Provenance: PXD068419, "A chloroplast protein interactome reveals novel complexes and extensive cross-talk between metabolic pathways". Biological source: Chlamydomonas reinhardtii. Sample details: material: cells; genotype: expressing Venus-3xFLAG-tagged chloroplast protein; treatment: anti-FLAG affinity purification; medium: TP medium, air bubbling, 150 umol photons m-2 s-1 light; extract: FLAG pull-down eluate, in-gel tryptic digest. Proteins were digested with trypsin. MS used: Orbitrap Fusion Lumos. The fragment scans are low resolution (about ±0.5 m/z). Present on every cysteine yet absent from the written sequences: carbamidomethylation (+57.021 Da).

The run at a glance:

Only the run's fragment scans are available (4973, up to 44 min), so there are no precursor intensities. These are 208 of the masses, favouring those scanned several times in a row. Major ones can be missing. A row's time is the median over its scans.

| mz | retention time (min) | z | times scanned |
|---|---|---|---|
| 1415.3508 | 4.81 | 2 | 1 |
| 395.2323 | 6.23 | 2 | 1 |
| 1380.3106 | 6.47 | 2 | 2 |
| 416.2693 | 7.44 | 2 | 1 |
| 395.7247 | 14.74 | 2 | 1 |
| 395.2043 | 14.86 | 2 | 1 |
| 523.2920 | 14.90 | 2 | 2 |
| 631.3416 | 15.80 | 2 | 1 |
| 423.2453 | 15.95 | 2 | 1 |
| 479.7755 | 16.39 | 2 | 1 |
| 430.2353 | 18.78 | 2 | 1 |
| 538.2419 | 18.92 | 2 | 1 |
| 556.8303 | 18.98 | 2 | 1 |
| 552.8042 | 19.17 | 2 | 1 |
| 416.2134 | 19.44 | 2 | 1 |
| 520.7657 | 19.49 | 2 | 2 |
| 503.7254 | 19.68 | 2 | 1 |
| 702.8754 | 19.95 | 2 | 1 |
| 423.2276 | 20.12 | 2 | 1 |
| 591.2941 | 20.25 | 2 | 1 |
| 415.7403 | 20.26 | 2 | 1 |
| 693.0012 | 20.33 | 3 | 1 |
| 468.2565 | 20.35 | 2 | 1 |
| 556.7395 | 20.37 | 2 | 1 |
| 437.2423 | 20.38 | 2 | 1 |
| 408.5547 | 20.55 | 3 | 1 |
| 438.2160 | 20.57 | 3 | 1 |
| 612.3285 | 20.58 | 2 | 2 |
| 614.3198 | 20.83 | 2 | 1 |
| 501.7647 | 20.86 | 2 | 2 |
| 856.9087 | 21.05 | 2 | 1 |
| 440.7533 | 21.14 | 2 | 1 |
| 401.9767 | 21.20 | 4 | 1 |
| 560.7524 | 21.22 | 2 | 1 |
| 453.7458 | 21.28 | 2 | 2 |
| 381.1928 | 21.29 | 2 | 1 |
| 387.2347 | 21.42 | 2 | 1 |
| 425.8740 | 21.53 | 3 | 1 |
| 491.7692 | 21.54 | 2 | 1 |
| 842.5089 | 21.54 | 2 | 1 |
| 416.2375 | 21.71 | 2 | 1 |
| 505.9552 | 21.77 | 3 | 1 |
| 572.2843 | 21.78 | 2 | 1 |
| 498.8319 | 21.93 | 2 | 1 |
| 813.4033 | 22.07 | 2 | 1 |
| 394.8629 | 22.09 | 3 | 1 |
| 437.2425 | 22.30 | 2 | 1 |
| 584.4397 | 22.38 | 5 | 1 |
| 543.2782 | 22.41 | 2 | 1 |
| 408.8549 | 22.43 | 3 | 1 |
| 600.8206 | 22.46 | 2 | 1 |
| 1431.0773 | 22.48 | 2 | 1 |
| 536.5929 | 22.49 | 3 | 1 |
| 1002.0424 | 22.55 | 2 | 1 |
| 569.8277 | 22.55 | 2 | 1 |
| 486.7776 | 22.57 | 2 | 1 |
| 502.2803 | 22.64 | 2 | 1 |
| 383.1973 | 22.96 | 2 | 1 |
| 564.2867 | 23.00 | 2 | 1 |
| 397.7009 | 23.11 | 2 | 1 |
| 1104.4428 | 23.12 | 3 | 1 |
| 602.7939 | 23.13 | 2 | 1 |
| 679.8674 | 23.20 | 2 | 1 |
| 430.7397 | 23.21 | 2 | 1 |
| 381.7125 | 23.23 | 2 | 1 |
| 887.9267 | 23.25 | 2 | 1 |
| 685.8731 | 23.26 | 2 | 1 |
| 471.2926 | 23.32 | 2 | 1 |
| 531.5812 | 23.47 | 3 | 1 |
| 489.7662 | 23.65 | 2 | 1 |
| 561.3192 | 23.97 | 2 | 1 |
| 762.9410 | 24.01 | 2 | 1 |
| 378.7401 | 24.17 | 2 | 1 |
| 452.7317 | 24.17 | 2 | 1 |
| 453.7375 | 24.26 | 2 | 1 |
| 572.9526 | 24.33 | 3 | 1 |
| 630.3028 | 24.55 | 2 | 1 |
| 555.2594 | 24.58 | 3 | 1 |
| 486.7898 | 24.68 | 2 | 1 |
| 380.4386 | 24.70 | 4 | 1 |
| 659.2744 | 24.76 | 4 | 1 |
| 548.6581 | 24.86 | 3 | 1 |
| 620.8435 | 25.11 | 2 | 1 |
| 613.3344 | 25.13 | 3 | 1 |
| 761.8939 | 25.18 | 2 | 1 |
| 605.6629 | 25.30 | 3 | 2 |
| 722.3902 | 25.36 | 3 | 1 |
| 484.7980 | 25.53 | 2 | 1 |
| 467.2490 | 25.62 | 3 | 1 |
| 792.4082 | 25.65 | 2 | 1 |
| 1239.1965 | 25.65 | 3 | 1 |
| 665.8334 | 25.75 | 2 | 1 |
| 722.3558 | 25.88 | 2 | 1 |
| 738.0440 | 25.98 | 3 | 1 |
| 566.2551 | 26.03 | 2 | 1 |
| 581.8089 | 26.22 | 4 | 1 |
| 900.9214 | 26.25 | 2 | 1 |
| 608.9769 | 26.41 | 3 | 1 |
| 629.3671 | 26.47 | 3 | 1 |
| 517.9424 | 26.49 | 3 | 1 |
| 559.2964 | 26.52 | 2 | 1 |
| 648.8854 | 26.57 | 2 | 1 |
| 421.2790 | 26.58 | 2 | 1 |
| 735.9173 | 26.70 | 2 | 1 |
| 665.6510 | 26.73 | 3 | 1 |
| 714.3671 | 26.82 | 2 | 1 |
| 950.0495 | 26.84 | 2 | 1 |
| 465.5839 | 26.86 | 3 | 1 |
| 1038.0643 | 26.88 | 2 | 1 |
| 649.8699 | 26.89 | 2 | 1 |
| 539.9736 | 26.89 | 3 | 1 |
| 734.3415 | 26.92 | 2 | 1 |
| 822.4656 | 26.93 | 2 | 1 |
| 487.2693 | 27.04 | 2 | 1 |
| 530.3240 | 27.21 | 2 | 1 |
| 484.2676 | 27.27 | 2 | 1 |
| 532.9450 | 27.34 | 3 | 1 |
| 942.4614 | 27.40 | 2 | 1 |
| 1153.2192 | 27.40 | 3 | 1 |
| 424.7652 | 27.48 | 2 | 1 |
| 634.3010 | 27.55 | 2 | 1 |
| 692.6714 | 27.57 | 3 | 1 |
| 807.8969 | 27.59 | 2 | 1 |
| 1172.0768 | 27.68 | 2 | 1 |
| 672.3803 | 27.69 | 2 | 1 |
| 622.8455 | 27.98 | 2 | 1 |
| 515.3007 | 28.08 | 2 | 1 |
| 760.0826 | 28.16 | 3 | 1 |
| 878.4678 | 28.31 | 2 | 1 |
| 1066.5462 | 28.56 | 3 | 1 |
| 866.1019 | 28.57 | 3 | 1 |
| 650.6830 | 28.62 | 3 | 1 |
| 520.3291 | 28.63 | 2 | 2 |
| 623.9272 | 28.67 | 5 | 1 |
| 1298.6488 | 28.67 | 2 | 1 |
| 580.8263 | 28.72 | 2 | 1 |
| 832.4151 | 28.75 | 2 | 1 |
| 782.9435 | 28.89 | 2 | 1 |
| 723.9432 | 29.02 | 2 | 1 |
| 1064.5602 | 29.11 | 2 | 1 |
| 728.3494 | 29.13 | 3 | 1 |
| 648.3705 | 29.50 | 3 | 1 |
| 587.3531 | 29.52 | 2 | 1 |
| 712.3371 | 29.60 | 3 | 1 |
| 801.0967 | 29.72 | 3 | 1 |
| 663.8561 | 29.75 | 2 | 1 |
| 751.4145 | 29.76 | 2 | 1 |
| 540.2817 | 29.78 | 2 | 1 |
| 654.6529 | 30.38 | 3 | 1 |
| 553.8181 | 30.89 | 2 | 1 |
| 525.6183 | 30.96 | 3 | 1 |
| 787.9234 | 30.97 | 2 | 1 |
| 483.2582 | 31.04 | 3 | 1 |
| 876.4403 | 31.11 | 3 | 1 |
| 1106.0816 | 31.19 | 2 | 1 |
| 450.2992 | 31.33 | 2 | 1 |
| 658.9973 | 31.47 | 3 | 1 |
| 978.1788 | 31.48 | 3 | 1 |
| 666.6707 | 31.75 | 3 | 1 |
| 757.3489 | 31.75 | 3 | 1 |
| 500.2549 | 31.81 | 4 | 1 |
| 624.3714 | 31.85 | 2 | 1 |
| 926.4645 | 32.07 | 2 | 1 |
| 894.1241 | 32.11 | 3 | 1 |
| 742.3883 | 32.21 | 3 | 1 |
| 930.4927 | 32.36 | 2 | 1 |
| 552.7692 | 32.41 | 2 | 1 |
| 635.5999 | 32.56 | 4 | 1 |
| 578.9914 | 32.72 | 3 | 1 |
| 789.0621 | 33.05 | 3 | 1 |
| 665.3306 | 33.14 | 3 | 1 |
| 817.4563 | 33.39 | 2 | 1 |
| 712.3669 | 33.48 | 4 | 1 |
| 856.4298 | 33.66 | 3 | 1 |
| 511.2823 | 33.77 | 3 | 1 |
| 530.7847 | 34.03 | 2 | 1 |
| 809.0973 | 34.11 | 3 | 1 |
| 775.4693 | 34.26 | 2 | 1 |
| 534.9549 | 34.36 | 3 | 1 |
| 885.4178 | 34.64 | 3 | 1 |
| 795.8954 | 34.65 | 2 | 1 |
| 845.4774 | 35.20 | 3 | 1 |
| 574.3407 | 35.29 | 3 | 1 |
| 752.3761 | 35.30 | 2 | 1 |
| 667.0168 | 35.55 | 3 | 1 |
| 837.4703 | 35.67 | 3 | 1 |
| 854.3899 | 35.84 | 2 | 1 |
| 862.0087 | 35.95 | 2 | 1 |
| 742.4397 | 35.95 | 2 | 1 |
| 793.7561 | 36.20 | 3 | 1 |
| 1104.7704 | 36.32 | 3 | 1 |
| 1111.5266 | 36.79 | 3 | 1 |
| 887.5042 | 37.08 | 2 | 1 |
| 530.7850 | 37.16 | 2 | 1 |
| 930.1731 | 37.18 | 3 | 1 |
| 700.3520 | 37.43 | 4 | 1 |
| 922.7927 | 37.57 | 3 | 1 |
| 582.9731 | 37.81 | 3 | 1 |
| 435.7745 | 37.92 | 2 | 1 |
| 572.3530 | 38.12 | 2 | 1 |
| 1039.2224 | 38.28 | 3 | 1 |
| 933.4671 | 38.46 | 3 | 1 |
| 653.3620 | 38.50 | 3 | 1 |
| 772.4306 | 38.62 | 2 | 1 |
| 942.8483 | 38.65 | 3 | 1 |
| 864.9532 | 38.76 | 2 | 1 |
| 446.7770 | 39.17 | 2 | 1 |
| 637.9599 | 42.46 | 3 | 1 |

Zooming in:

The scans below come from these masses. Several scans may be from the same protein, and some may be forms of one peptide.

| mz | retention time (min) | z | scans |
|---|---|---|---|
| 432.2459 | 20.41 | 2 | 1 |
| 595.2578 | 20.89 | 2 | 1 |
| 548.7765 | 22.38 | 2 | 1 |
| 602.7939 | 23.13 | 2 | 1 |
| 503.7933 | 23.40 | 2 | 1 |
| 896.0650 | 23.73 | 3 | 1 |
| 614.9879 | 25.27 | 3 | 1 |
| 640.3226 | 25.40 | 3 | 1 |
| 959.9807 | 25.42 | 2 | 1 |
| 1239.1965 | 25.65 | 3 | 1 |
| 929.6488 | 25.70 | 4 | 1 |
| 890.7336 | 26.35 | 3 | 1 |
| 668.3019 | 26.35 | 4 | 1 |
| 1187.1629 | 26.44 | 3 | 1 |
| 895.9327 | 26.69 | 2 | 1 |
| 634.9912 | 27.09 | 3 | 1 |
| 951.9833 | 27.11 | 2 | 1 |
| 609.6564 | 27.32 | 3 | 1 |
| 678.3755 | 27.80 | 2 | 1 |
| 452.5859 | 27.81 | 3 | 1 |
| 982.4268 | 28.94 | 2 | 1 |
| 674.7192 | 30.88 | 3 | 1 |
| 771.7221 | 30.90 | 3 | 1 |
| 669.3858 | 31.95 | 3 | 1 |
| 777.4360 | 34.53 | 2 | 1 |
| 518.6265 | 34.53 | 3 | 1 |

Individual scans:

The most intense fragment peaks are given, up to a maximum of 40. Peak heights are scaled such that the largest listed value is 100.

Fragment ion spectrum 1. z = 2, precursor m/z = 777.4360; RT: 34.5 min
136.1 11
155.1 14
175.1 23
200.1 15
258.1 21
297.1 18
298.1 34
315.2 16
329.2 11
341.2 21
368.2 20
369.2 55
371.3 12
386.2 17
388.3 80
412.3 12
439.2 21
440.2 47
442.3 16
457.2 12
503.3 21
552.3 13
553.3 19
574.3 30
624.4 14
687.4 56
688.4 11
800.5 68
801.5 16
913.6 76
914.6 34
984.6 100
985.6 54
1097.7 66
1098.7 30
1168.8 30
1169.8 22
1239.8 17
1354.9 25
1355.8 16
Likeliest peptide: QADAALALLLADAAAR - 0.99
Protein: Uncharacterized protein (CHLRE_07g350950v5, A0A2K3DLC4)
Assigned peaks: y1 175.1 | b2 200.1 | b3-H2O 297.1 | b3-NH3 298.1 | b3 315.2 | b4-H2O 368.2 | b4-NH3 369.2 | y4-NH3 371.3 | b4 386.2 | y4 388.3 | b5-H2O 439.2 | b5-NH3 440.2 | b5 457.2 | y5 503.3 | b6-H2O 552.3 | b6-NH3 553.3 | y6 574.3 | b7-NH3 624.4 | y7 687.4 | y7 M+1 688.4 | y8 800.5 | y8 M+1 801.5 | y9 913.6 | y9 M+1 914.6 | y10 984.6 | y10 M+1 985.6 | y11 1097.7 | y11 M+1 1098.7 | y12 1168.8 | y12 M+1 1169.8 | y13 1239.8 | y14 1354.9 | y14 M+1 1355.8

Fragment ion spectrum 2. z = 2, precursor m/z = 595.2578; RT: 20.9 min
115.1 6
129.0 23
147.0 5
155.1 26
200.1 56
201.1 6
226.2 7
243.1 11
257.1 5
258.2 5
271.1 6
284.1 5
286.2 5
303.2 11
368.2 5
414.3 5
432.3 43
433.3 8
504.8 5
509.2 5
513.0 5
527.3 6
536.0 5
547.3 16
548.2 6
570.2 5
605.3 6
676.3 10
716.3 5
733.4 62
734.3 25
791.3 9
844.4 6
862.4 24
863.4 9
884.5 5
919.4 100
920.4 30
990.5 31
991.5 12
Likeliest peptide: AGAAGEGEDERQ - 0.99
Protein: Uncharacterized protein (CHLRE_07g350950v5, A0A2K3DLC4)
Assigned peaks: b2 129.0 | y1 147.0 | b3 200.1 | a4 243.1 | b4 271.1 | y2-NH3 286.2 | y2 303.2 | y3-H2O 414.3 | y3 432.3 | y3 M+1 433.3 | y4 547.3 | y4 M+1 548.2 | y5 676.3 | y6-NH3 716.3 | y6 733.4 | y6 M+1 734.3 | y7-H2O 844.4 | y7 862.4 | y7 M+1 863.4 | y8 919.4 | y8 M+1 920.4 | y9 990.5 | y9 M+1 991.5

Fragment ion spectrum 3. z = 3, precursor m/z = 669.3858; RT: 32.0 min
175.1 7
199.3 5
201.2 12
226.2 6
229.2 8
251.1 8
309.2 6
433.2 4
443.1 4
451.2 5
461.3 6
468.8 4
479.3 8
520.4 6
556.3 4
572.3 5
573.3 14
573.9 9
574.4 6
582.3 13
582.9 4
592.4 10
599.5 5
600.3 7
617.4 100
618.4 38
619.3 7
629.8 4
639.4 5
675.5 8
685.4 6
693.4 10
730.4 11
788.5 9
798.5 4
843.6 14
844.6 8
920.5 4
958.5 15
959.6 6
Likeliest peptide: EVLHLTLNKDLIPTLMR - 0.99
Protein: Uncharacterized protein (CHLRE_07g350950v5, A0A2K3DLC4)
Assigned peaks: y1 175.1 | a2 201.2 | b2 229.2 | y5 2+ 309.2 | b4 479.3 | y4 520.4 | b10-H2O 2+ 573.3 | b10 2+ 582.3 | b5 592.4 | y5-NH3 600.3 | y5 617.4 | y5 M+1 618.4 | b6-H2O 675.5 | b6 693.4 | y6 730.4 | b7-H2O 788.5 | y7 843.6 | y7 M+1 844.6 | b8 920.5 | y8 958.5 | y8 M+1 959.6

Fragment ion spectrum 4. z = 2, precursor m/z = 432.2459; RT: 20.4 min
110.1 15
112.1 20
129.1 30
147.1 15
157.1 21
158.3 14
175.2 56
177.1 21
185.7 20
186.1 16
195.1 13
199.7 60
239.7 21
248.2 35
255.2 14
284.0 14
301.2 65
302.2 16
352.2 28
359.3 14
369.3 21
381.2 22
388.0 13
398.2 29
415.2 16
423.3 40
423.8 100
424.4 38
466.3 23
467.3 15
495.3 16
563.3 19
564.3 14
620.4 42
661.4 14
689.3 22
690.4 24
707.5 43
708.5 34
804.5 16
Likeliest peptide: RSGPPPPR - 0.99
Protein: Uncharacterized protein (CHLRE_07g350950v5, A0A2K3DLC4)
Assigned peaks: a1 129.1 | y1-H2O 157.1 | y1 175.2 | b4 2+ 199.7 | b5 2+ 248.2 | y2-NH3 255.2 | b3 301.2 | y3-NH3 352.2 | y3 369.3 | b4-NH3 381.2 | b4 398.2 | prec-H2O 2+ 423.3 | y4 466.3 | b5 495.3 | y5 563.3 | y6 620.4 | a7 661.4 | b7 689.3 | y7-NH3 690.4 | y7 707.5

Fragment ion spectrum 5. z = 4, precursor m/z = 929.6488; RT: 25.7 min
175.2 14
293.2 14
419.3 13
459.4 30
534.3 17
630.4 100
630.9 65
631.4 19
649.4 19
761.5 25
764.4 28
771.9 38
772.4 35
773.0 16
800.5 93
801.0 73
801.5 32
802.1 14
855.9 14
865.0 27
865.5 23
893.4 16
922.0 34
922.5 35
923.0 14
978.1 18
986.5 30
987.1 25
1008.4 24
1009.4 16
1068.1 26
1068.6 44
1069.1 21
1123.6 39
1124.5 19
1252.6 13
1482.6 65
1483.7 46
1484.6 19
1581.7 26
Likeliest peptide: RVYDDDEDDEDDVYENEGPADAGVDRPTSSLTR - 0.99
Protein: Uncharacterized protein (CHLRE_07g350950v5, A0A2K3DLC4)
Assigned peaks: y1 175.2 | b3 419.3 | b4 534.3 | y12 2+ 630.4 | b5 649.4 | y7 761.5 | b6 764.4 | y15 2+ 771.9 | y16 2+ 800.5 | y17-H2O 2+ 855.9 | y17 2+ 865.0 | b7 893.4 | y18 2+ 922.0 | y19 2+ 986.5 | b8 1008.4 | b8 M+1 1009.4 | y20 2+ 1068.1 | b9 1123.6 | b9 M+1 1124.5 | b10 1252.6 | b12 1482.6 | b12 M+1 1483.7 | b13 1581.7

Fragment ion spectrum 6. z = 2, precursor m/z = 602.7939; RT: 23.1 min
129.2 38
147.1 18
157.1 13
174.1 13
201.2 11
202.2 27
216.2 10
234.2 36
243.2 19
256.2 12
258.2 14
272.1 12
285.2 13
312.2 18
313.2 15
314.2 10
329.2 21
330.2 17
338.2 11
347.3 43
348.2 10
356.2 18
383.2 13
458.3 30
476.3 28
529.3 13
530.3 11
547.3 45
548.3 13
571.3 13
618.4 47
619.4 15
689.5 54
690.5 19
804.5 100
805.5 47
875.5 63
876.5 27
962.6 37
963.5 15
Likeliest peptide: GANSADAAAELSK - 0.99
Protein: Uncharacterized protein (CHLRE_07g350950v5, A0A2K3DLC4)
Assigned peaks: b2 or y1-H2O 129.2 | y1 147.1 | y2-H2O 216.2 | y2 234.2 | b3 243.2 | b4-H2O 312.2 | b4 330.2 | y3 347.3 | b5-H2O 383.2 | y4 476.3 | y5 547.3 | y5 M+1 548.3 | y6 618.4 | y6 M+1 619.4 | y7 689.5 | y7 M+1 690.5 | y8 804.5 | y8 M+1 805.5 | y9 875.5 | y9 M+1 876.5 | y10 962.6 | y10 M+1 963.5

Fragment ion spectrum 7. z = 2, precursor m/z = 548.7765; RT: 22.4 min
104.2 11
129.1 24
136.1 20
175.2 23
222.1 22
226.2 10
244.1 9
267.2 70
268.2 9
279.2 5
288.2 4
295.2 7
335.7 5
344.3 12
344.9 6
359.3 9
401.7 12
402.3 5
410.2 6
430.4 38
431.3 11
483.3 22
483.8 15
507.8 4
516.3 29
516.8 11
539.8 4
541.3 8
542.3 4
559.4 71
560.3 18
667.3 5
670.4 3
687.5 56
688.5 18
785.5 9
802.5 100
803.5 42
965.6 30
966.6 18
Likeliest peptide: MYDKEAALR - 0.99
Protein: Uncharacterized protein (CHLRE_07g350950v5, A0A2K3DLC4)
Assigned peaks: imm. Y 136.1 | y1 175.2 | a2 267.2 | y2 288.2 | b2 295.2 | y6 2+ 344.3 | y3 359.3 | y7 2+ 401.7 | b3 410.2 | y4 430.4 | y4 M+1 431.3 | y8 2+ 483.3 | prec-H2O 2+ 539.8 | y5-H2O 541.3 | y5 559.4 | y5 M+1 560.3 | b5 667.3 | y6-NH3 670.4 | y6 687.5 | y6 M+1 688.5 | y7-NH3 785.5 | y7 802.5 | y7 M+1 803.5 | y8 965.6 | y8 M+1 966.6

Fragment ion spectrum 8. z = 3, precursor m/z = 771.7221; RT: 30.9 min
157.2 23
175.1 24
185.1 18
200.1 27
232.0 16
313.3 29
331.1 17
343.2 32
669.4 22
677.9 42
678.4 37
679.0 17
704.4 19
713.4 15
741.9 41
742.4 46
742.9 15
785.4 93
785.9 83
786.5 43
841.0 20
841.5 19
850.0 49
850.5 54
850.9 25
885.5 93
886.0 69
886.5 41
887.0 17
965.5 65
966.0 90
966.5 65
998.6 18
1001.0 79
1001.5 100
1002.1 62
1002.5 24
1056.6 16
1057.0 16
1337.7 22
Likeliest peptide: LAQACAESGAPEIAEELLERR - 0.99
Protein: Uncharacterized protein (CHLRE_07g350950v5, A0A2K3DLC4)
Assigned peaks: y1 175.1 | b2 185.1 | b3 or y2-H2O 313.3 | y2 331.1 | y11 2+ 677.9 | y12-H2O 2+ or y19-H2O 3+ 704.4 | y12 2+ 713.4 | y13 2+ 742.4 | y14 2+ 785.4 | y15-H2O 2+ 841.0 | y15 2+ 850.0 | y16 2+ 885.5 | y17 2+ 965.5 | y8-NH3 998.6 | y18 2+ 1001.0 | y11-NH3 1337.7

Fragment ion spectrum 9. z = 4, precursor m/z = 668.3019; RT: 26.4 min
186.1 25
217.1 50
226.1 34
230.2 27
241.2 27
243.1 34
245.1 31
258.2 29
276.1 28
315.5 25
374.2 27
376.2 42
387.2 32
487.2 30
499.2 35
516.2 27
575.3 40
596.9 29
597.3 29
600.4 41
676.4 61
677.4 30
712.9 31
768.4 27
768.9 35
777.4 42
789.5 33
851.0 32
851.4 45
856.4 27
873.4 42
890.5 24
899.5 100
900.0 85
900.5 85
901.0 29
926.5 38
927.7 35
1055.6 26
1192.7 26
Likeliest peptide: SGGGQENQDPFETMHEHLTAQTQK - 0.99
Protein: Uncharacterized protein (CHLRE_07g350950v5, A0A2K3DLC4)
Assigned peaks: y2-NH3 258.2 | y3 376.2 | b5 387.2 | y4-NH3 487.2 | b6-NH3 499.2 | b6 516.2 | y5 575.3 | y10 2+ 596.9 | y6 676.4 | y6 M+1 677.4 | y12 2+ 712.9 | y13-H2O 2+ 768.4 | y13 2+ 777.4 | y7 789.5 | y14 2+ 851.0 | y15-H2O 2+ 890.5 | y15 2+ 899.5 | y8 926.5 | y9 1055.6 | y10 1192.7

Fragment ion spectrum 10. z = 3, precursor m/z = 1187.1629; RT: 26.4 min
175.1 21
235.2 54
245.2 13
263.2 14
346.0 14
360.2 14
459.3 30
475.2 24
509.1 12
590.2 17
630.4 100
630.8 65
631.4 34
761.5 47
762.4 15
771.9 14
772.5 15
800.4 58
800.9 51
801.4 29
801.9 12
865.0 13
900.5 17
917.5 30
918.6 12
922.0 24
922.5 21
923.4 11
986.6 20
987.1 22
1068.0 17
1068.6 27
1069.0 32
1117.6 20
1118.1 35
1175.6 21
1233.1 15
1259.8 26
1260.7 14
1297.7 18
Relative to scan 5, this peptide measures about 156.10 Da lighter. The peaks in common include that scan's y7, y12 2+, y15 2+, y16 2+, y17 2+, y18 2+, y19 2+ and y20 2+. Shifted by that mass: that scan's b3 to 263.2 (b2 here).
Likeliest peptide: VYDDDEDDEDDVYENEGPADAGVDRPTSSLTR - 0.90
Protein: Uncharacterized protein (CHLRE_07g350950v5, A0A2K3DLC4)
Assigned peaks: y1 175.1 | a2 235.2 | b2-H2O 245.2 | b2 263.2 | b3-H2O 360.2 | y4-NH3 or y8 2+ 459.3 | b4-H2O 475.2 | b5-H2O 590.2 | y12 2+ 630.4 | y7 761.5 | y7 M+1 762.4 | y15 2+ 771.9 | y16 2+ 800.4 | y17 2+ 865.0 | y8-NH3 900.5 | y8 917.5 | y8 M+1 918.6 | y18 2+ 922.0 | y19 2+ 986.6 | y20 2+ 1068.0 | y21 2+ 1117.6 | y12 1259.8 | y12 M+1 1260.7

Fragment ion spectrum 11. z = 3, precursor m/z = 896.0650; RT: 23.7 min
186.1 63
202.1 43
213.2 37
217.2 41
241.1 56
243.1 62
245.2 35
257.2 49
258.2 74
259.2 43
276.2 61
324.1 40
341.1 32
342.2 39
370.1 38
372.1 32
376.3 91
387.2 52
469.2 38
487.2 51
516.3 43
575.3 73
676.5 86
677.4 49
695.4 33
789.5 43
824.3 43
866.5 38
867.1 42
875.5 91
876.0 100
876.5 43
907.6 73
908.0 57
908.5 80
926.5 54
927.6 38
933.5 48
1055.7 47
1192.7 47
Relative to scan 9, the neutral mass is about 15.99 Da heavier. Recurring here: scan 9's b6, y3, y5, y6, y7, y8, y9 and y10. Moved by the same mass, divided by the ion's charge: scan 9's y15 2+ to 907.6.
Likeliest peptide: SGGGQENQDPFETM[Oxidation]HEHLTAQTQK - 0.99
Protein: Uncharacterized protein (CHLRE_07g350950v5, A0A2K3DLC4)
Assigned peaks: b3 202.1 | b4-H2O 241.1 | y2-H2O 257.2 | y3 376.3 | b5 387.2 | b6 516.3 | y5 575.3 | y6 676.5 | y6 M+1 677.4 | y7 789.5 | y15 2+ 907.6 | y8 926.5 | y8 M+1 927.6 | y9 1055.7 | y10 1192.7

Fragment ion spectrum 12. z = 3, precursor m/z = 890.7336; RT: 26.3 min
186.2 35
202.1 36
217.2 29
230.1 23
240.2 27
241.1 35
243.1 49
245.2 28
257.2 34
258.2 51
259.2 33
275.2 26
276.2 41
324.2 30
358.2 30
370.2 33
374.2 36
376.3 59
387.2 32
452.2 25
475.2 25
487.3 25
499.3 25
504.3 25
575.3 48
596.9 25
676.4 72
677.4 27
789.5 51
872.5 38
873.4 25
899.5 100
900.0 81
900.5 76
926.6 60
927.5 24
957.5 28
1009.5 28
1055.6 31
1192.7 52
The same neutral mass as scan 9, in a different charge state and at about the same time. Shared peaks include that scan's y5, y6, y7, y8, y9, y10, y10 2+ and y15 2+.
Likeliest peptide: SGGGQENQDPFETMHEHLTAQTQK - 0.99
Protein: Uncharacterized protein (CHLRE_07g350950v5, A0A2K3DLC4)
Assigned peaks: b3 202.1 | b4-H2O 241.1 | y2-H2O 257.2 | y2 275.2 | b5-NH3 370.2 | y3 376.3 | b5 387.2 | y4-NH3 487.3 | b6-NH3 499.3 | y4 504.3 | y5 575.3 | y10 2+ 596.9 | y6 676.4 | y6 M+1 677.4 | y7 789.5 | y15 2+ 899.5 | y8 926.6 | y8 M+1 927.5 | y9 1055.6 | y10 1192.7

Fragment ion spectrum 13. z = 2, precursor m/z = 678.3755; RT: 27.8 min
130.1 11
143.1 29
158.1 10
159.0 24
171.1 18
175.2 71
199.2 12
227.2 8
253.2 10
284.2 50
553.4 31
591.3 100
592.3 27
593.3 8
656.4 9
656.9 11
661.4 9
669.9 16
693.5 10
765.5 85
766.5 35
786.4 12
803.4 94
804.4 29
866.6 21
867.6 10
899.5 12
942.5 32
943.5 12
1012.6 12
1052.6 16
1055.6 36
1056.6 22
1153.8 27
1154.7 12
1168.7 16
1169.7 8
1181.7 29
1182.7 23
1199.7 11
Likeliest peptide: GLIIRPDTWER - 0.99
Protein: Uncharacterized protein (CHLRE_07g350950v5, A0A2K3DLC4)
Assigned peaks: a2 143.1 | y1-NH3 158.1 | imm. W 159.0 | b2 171.1 | y1 175.2 | b3 284.2 | b5 553.4 | y4 591.3 | y4 M+1 592.3 | b7 765.5 | b7 M+1 766.5 | y6-NH3 786.4 | y6 803.4 | y6 M+1 804.4 | b8 866.6 | b8 M+1 867.6 | y7-NH3 942.5 | y7-NH3 M+1 943.5 | b9 1052.6 | y8-NH3 1055.6 | y8-NH3 M+1 1056.6 | y9-NH3 1168.7 | y9-NH3 M+1 1169.7 | b10 1181.7 | b10 M+1 1182.7

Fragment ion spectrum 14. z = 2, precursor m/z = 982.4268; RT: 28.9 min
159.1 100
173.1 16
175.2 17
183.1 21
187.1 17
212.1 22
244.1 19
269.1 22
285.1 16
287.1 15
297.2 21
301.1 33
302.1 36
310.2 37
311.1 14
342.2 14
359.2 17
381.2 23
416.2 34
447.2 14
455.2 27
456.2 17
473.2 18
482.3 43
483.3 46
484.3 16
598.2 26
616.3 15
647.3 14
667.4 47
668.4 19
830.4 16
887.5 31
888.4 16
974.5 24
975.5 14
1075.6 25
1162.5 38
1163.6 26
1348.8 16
Likeliest peptide: EAGGWDWSTSGYGQTAYK - 0.99
Protein: Uncharacterized protein (CHLRE_07g350950v5, A0A2K3DLC4)
Assigned peaks: imm. W 159.1 | a2 173.1 | b2-H2O 183.1 | a4 287.1 | b4-H2O 297.2 | y2 310.2 | y3 381.2 | a5 473.2 | y4 482.3 | b5-H2O 483.3 | b5-H2O M+1 484.3 | b6-H2O 598.2 | b6 616.3 | y6 667.4 | y6 M+1 668.4 | y7 830.4 | y8 887.5 | y8 M+1 888.4 | y9 974.5 | y9 M+1 975.5 | y10 1075.6 | y11 1162.5 | y11 M+1 1163.6 | y12 1348.8

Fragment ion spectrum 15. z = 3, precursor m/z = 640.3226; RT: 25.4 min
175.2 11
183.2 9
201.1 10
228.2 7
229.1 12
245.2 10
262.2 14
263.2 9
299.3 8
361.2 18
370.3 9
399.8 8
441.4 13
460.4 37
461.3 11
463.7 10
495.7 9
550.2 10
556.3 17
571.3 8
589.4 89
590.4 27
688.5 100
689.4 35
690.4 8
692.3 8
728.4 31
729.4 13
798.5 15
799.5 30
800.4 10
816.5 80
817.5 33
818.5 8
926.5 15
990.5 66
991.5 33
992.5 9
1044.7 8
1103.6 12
Likeliest peptide: KVAAADGDM[Oxidation]DLQVEVVSR - 0.99
Protein: Uncharacterized protein (CHLRE_07g350950v5, A0A2K3DLC4)
Assigned peaks: y1 175.2 | b2 228.2 | y2-NH3 245.2 | y2 262.2 | b3 299.3 | y3 361.2 | b4 370.3 | b5 441.4 | y4 460.4 | y4 M+1 461.3 | b10 2+ 495.7 | b6 556.3 | y5-H2O 571.3 | y5 589.4 | y5 M+1 590.4 | y6 688.5 | y6 M+1 689.4 | b8 728.4 | b8 M+1 729.4 | y7-H2O 798.5 | y7-NH3 799.5 | y7-NH3 M+1 800.4 | y7 816.5 | y7 M+1 817.5 | b10 990.5 | b10 M+1 991.5 | y9 1044.7 | b11 1103.6

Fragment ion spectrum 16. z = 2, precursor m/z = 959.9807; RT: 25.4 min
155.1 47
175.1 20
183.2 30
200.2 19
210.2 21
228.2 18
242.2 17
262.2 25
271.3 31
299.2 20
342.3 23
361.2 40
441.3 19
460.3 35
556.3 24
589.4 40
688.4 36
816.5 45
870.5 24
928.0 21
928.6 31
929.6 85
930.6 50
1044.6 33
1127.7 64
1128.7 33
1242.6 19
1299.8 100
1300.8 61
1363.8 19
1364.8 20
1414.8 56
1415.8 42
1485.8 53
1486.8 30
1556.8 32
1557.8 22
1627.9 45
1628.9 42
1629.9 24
Same neutral mass as scan 15, at another charge and at about the same time. Recurring here: scan 15's y1, y2, y3, y4, y5, y6, y7 and y9.
Likeliest peptide: KVAAADGDM[Oxidation]DLQVEVVSR - 0.99
Protein: Uncharacterized protein (CHLRE_07g350950v5, A0A2K3DLC4)
Assigned peaks: y1 175.1 | a2 200.2 | b2-H2O 210.2 | b2 228.2 | y2 262.2 | a3 271.3 | b3 299.2 | a4 342.3 | y3 361.2 | b5 441.3 | y4 460.3 | b6 556.3 | y5 589.4 | y6 688.4 | y7 816.5 | y8 929.6 | y8 M+1 930.6 | y9 1044.6 | y12 1363.8 | y12 M+1 1364.8

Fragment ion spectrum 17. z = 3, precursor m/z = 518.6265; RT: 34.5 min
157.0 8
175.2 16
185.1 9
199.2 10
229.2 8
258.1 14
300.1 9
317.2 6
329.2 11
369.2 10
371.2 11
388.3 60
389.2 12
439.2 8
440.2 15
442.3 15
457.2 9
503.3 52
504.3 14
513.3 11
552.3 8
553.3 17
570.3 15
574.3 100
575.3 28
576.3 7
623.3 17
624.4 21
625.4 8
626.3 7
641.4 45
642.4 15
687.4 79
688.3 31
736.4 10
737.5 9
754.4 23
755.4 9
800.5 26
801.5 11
The same neutral mass as scan 1, in a different charge state and at about the same time. Recurring here: scan 1's b5, y1, y4, y5, y6, y7 and y8.
Likeliest peptide: QADAALALLLADAAAR - 0.99
Protein: Uncharacterized protein (CHLRE_07g350950v5, A0A2K3DLC4)
Assigned peaks: y1 175.2 | y3 317.2 | y4-NH3 371.2 | y4 388.3 | y4 M+1 389.2 | b5-H2O 439.2 | b5-NH3 440.2 | b5 457.2 | y5 503.3 | y5 M+1 504.3 | b6-H2O 552.3 | b6-NH3 553.3 | b6 570.3 | y6 574.3 | y6 M+1 575.3 | b7-H2O 623.3 | b7-NH3 624.4 | b7-NH3 M+1 625.4 | b7 641.4 | b7 M+1 642.4 | y7 687.4 | y7 M+1 688.3 | b8-H2O 736.4 | b8 754.4 | b8 M+1 755.4 | y8 800.5 | y8 M+1 801.5

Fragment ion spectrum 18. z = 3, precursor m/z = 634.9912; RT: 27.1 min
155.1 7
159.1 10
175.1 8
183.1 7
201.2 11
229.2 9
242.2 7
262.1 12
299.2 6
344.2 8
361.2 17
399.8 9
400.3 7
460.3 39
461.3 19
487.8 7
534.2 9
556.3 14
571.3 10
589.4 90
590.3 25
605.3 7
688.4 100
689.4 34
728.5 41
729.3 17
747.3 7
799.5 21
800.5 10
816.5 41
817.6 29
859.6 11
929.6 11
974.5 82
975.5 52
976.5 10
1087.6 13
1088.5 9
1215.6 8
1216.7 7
Relative to scan 15, the neutral mass is about 15.99 Da lighter. Recurring here: that scan's b8, y1, y2, y3, y4, y5, y6 and y7. Shifted by that mass, divided by the ion's charge: that scan's b10 to 974.5, b10 2+ to 487.8, b11 to 1087.6.
Likeliest peptide: KVAAADGDMDLQVEVVSR - 0.99
Protein: Uncharacterized protein (CHLRE_07g350950v5, A0A2K3DLC4)
Assigned peaks: y1 175.1 | y2 262.1 | b3 299.2 | y3-NH3 344.2 | y3 361.2 | y4 460.3 | b10 2+ 487.8 | b6 556.3 | y5 589.4 | y5 M+1 590.3 | y6 688.4 | y6 M+1 689.4 | b8 728.5 | b8 M+1 729.3 | y7-NH3 799.5 | y7-NH3 M+1 800.5 | y7 816.5 | b9 859.6 | y8 929.6 | b10 974.5 | b10 M+1 975.5 | b11 1087.6 | b11 M+1 1088.5 | b12 1215.6 | b12 M+1 1216.7

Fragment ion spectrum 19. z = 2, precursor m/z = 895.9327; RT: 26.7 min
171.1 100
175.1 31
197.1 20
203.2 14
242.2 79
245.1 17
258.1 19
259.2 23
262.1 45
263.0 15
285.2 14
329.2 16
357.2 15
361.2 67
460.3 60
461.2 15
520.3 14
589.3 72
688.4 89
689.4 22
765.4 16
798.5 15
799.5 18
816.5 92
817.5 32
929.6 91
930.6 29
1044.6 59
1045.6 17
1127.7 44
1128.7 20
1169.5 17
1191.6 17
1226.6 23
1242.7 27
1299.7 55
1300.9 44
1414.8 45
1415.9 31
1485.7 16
Compared with scan 15, this peptide measures about 128.10 Da lighter. Shared peaks include that scan's y1, y2, y3, y4, y5, y6, y7 and y9. Moved by the same mass: scan 15's b3 to 171.1 (b2 here), b4 to 242.2 (b3 here).
Likeliest peptide: VAAADGDM[Oxidation]DLQVEVVSR - 0.99
Protein: Uncharacterized protein (CHLRE_07g350950v5, A0A2K3DLC4)
Assigned peaks: b2 171.1 | y1 175.1 | b3 242.2 | y2-NH3 245.1 | y2 262.1 | a4 285.2 | y3 361.2 | y4 460.3 | y4 M+1 461.2 | y5 589.3 | y6 688.4 | y6 M+1 689.4 | y7-H2O 798.5 | y7-NH3 799.5 | y7 816.5 | y7 M+1 817.5 | y8 929.6 | y8 M+1 930.6 | y9 1044.6 | y9 M+1 1045.6 | y10 1191.6

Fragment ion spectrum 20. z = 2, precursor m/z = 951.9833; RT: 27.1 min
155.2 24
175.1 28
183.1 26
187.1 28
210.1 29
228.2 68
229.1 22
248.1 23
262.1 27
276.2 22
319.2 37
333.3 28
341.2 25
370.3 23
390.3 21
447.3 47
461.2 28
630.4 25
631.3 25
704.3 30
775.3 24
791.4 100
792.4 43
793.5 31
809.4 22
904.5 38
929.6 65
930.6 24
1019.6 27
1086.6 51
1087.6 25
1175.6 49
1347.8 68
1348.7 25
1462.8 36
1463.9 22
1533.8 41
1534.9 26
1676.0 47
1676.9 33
The same neutral mass as scan 18, at another charge and at about the same time. Recurring here: scan 18's y1, y2 and y8.
Likeliest peptide: KVAAADGDMDLQVEVVSR - 0.99
Protein: Uncharacterized protein (CHLRE_07g350950v5, A0A2K3DLC4)
Assigned peaks: y1 175.1 | b2-H2O 210.1 | b2 228.2 | y2 262.1 | b4 370.3 | y8 929.6 | y8 M+1 930.6 | y10 1175.6 | y12 1347.8 | y12 M+1 1348.7 | y13 1462.8 | y13 M+1 1463.9 | y14 1533.8 | y14 M+1 1534.9 | y16 1676.0 | y16 M+1 1676.9

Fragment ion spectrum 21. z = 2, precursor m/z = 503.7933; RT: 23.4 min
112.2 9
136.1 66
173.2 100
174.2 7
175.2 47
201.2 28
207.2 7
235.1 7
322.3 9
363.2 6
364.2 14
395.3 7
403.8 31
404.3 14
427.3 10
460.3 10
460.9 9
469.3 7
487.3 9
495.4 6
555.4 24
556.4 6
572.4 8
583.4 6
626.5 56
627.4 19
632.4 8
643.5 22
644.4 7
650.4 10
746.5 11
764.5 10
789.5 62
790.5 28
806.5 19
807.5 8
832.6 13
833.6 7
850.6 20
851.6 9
Likeliest peptide: SLYAQIRR - 0.90
Protein: Uncharacterized protein (CHLRE_07g350950v5, A0A2K3DLC4)
Assigned peaks: imm. Y 136.1 | a2 173.2 | y1 175.2 | b2 201.2 | y5 2+ 322.3 | b3 364.2 | y6 2+ 403.8 | y3-NH3 427.3 | y7 2+ 460.3 | y4-NH3 555.4 | y4-NH3 M+1 556.4 | y4 572.4 | y5-NH3 626.5 | y5-NH3 M+1 627.4 | y5 643.5 | y5 M+1 644.4 | y6-NH3 789.5 | y6-NH3 M+1 790.5 | y6 806.5 | y6 M+1 807.5 | b7 832.6 | b7 M+1 833.6

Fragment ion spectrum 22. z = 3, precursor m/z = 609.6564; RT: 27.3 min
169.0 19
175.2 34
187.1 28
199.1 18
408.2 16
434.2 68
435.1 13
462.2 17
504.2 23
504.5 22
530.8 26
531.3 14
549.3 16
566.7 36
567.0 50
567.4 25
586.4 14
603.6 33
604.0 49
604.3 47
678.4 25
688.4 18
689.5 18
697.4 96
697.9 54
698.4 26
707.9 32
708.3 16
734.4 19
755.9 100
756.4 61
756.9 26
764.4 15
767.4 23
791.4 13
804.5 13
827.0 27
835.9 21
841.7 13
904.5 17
Likeliest peptide: EGLPVRDRLLEDMQR - 0.99
Protein: Uncharacterized protein (CHLRE_07g350950v5, A0A2K3DLC4)
Assigned peaks: b2-H2O 169.0 | y1 175.2 | b2 187.1 | y3 434.2 | y3 M+1 435.1 | b8 2+ 462.2 | y8 2+ 530.8 | y4 549.3 | y14 3+ or b10-H2O 2+ 566.7 | prec-H2O 3+ 604.0 | y5 678.4 | b12-H2O 2+ 688.4 | b12 2+ 697.4 | y12 2+ 764.4 | b7 767.4 | y6 791.4 | b14 2+ 827.0 | y7 904.5

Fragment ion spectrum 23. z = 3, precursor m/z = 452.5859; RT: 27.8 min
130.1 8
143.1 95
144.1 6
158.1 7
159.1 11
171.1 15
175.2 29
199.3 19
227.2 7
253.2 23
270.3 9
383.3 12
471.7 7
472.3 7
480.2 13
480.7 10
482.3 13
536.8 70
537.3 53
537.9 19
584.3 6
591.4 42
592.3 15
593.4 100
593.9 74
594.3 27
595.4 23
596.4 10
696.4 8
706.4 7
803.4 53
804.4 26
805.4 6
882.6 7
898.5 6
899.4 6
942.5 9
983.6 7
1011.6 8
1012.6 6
The same neutral mass as scan 13, at another charge and at about the same time. Shared peaks include that scan's b2, y1, y4 and y6.
Likeliest peptide: GLIIRPDTWER - 0.99
Protein: Uncharacterized protein (CHLRE_07g350950v5, A0A2K3DLC4)
Assigned peaks: a2 143.1 | y1-NH3 158.1 | imm. W 159.1 | b2 171.1 | y1 175.2 | b4 2+ 199.3 | b7 2+ 383.3 | y3-H2O 472.3 | y7 2+ 480.2 | y8 2+ 536.8 | y9-H2O 2+ 584.3 | y4 591.4 | y4 M+1 592.3 | y9 2+ 593.4 | y5 706.4 | y6 803.4 | y6 M+1 804.4 | y7-NH3 942.5

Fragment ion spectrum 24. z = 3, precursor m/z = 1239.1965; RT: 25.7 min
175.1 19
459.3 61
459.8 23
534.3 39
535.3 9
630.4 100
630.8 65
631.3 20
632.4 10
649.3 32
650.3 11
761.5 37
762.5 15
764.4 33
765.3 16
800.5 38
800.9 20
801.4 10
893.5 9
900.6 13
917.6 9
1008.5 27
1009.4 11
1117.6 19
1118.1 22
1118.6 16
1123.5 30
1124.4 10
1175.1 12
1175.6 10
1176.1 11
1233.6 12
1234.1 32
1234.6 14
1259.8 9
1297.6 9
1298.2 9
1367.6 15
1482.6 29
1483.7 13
Same neutral mass as scan 5, at another charge and at about the same time. The peaks in common include scan 5's b7, b8, b9, b12, y1, y7, y12 2+ and y16 2+.
Likeliest peptide: RVYDDDEDDEDDVYENEGPADAGVDRPTSSLTR - 0.90
Protein: Uncharacterized protein (CHLRE_07g350950v5, A0A2K3DLC4)
Assigned peaks: y1 175.1 | y8 2+ or y4-NH3 459.3 | b4 or y16 3+ 534.3 | y12 2+ 630.4 | b5 649.3 | b5 M+1 650.3 | y7 761.5 | y7 M+1 762.5 | b6 764.4 | b6 M+1 765.3 | y16 2+ 800.5 | b7 893.5 | y8-NH3 900.6 | y8 917.6 | b8 1008.5 | b8 M+1 1009.4 | y21 2+ 1117.6 | b9 1123.5 | b9 M+1 1124.4 | y22 2+ 1175.1 | prec-H2O 3+ 1233.6 | y12 1259.8 | y24 2+ 1297.6 | b11 1367.6 | b12 1482.6 | b12 M+1 1483.7

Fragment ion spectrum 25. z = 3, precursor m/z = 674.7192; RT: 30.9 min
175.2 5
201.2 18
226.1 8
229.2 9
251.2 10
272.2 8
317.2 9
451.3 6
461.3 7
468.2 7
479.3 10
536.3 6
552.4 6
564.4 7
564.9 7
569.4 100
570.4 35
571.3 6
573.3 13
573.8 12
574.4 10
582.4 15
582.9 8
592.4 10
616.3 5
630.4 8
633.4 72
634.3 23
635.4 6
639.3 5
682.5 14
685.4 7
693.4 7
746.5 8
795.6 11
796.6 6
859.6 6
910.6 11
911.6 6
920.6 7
Compared with scan 3, the neutral mass is about 16.00 Da heavier. The peaks in common include that scan's b2, b4, b5, b6, b8, b10 2+ and y1. Moved by the same mass, divided by the ion's charge: that scan's y4 to 536.3, y5 to 633.4, y5 2+ to 317.2, y6 to 746.5, y7 to 859.6.
Likeliest peptide: EVLHLTLNKDLIPTLM[Oxidation]R - 0.99
Protein: Uncharacterized protein (CHLRE_07g350950v5, A0A2K3DLC4)
Assigned peaks: y1 175.2 | a2 201.2 | b2 229.2 | y5 2+ 317.2 | a4 451.3 | b4 479.3 | y4 536.3 | a5 564.4 | b10-H2O 2+ 573.3 | b10 2+ 582.4 | b5 592.4 | y5-NH3 616.3 | y5 633.4 | y5 M+1 634.3 | b6 693.4 | y6 746.5 | y7 859.6 | b8 920.6

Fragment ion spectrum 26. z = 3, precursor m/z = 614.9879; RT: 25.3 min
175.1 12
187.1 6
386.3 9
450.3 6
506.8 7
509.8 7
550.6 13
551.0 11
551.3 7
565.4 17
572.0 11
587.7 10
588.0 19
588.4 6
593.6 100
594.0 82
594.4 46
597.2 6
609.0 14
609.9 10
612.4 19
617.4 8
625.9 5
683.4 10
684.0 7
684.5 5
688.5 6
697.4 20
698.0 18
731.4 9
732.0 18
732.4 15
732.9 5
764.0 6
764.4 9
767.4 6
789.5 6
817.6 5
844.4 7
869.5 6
Relative to scan 22, the neutral mass is about 15.99 Da heavier. Recurring here: that scan's b2, b7, b12 2+ and y1. Moved by the same mass: scan 22's y3 to 450.3, y4 to 565.4.
Likeliest peptide: EGLPVRDRLLEDM[Oxidation]QR - 0.90
Protein: Uncharacterized protein (CHLRE_07g350950v5, A0A2K3DLC4)
Assigned peaks: y1 175.1 | b2 187.1 | y3 450.3 | y4 565.4 | y14 3+ 572.0 | prec-H2O 3+ 609.0 | b12-H2O 2+ 688.5 | b12 2+ 697.4 | b7 767.4 | y6-H2O 789.5

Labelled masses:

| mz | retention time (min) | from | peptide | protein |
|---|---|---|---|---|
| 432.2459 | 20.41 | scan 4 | RSGPPPPR | Uncharacterized protein (A0A2K3DLC4) |
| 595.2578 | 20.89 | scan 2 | AGAAGEGEDERQ | Uncharacterized protein (A0A2K3DLC4) |
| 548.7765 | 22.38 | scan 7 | MYDKEAALR | Uncharacterized protein (A0A2K3DLC4) |
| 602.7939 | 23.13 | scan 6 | GANSADAAAELSK | Uncharacterized protein (A0A2K3DLC4) |
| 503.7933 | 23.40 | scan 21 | SLYAQIRR | Uncharacterized protein (A0A2K3DLC4) |
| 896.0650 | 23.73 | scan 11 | SGGGQENQDPFETM[Oxidation]HEHLTAQTQK | Uncharacterized protein (A0A2K3DLC4) |
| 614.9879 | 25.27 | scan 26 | EGLPVRDRLLEDM[Oxidation]QR | Uncharacterized protein (A0A2K3DLC4) |
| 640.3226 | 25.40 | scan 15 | KVAAADGDM[Oxidation]DLQVEVVSR | Uncharacterized protein (A0A2K3DLC4) |
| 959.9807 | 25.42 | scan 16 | KVAAADGDM[Oxidation]DLQVEVVSR | Uncharacterized protein (A0A2K3DLC4) |
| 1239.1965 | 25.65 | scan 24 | RVYDDDEDDEDDVYENEGPADAGVDRPTSSLTR | Uncharacterized protein (A0A2K3DLC4) |
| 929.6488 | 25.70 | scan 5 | RVYDDDEDDEDDVYENEGPADAGVDRPTSSLTR | Uncharacterized protein (A0A2K3DLC4) |
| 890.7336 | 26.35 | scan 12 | SGGGQENQDPFETMHEHLTAQTQK | Uncharacterized protein (A0A2K3DLC4) |
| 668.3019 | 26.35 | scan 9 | SGGGQENQDPFETMHEHLTAQTQK | Uncharacterized protein (A0A2K3DLC4) |
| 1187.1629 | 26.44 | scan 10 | VYDDDEDDEDDVYENEGPADAGVDRPTSSLTR | Uncharacterized protein (A0A2K3DLC4) |
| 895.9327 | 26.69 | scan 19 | VAAADGDM[Oxidation]DLQVEVVSR | Uncharacterized protein (A0A2K3DLC4) |
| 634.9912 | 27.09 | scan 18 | KVAAADGDMDLQVEVVSR | Uncharacterized protein (A0A2K3DLC4) |
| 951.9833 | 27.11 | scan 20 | KVAAADGDMDLQVEVVSR | Uncharacterized protein (A0A2K3DLC4) |
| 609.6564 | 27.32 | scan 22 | EGLPVRDRLLEDMQR | Uncharacterized protein (A0A2K3DLC4) |
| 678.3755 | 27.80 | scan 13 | GLIIRPDTWER | Uncharacterized protein (A0A2K3DLC4) |
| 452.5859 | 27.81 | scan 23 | GLIIRPDTWER | Uncharacterized protein (A0A2K3DLC4) |
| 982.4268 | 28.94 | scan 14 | EAGGWDWSTSGYGQTAYK | Uncharacterized protein (A0A2K3DLC4) |
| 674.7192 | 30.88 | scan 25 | EVLHLTLNKDLIPTLM[Oxidation]R | Uncharacterized protein (A0A2K3DLC4) |
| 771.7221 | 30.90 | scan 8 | LAQACAESGAPEIAEELLERR | Uncharacterized protein (A0A2K3DLC4) |
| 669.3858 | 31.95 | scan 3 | EVLHLTLNKDLIPTLMR | Uncharacterized protein (A0A2K3DLC4) |
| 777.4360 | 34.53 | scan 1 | QADAALALLLADAAAR | Uncharacterized protein (A0A2K3DLC4) |
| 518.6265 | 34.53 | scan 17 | QADAALALLLADAAAR | Uncharacterized protein (A0A2K3DLC4) |

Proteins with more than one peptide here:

- Scans 1, 2, 3, 4, 5, 6, 7, 8, 9, 10, 11, 12, 13, 14, 15, 16, 17, 18, 19, 20, 21, 22, 23, 24, 25 and 26: 16 peptides of Uncharacterized protein (CHLRE_07g350950v5, A0A2K3DLC4). These scans cover residues 50-90, 97-131, 141-252, 265-287 and 299-310 of its 310 residues.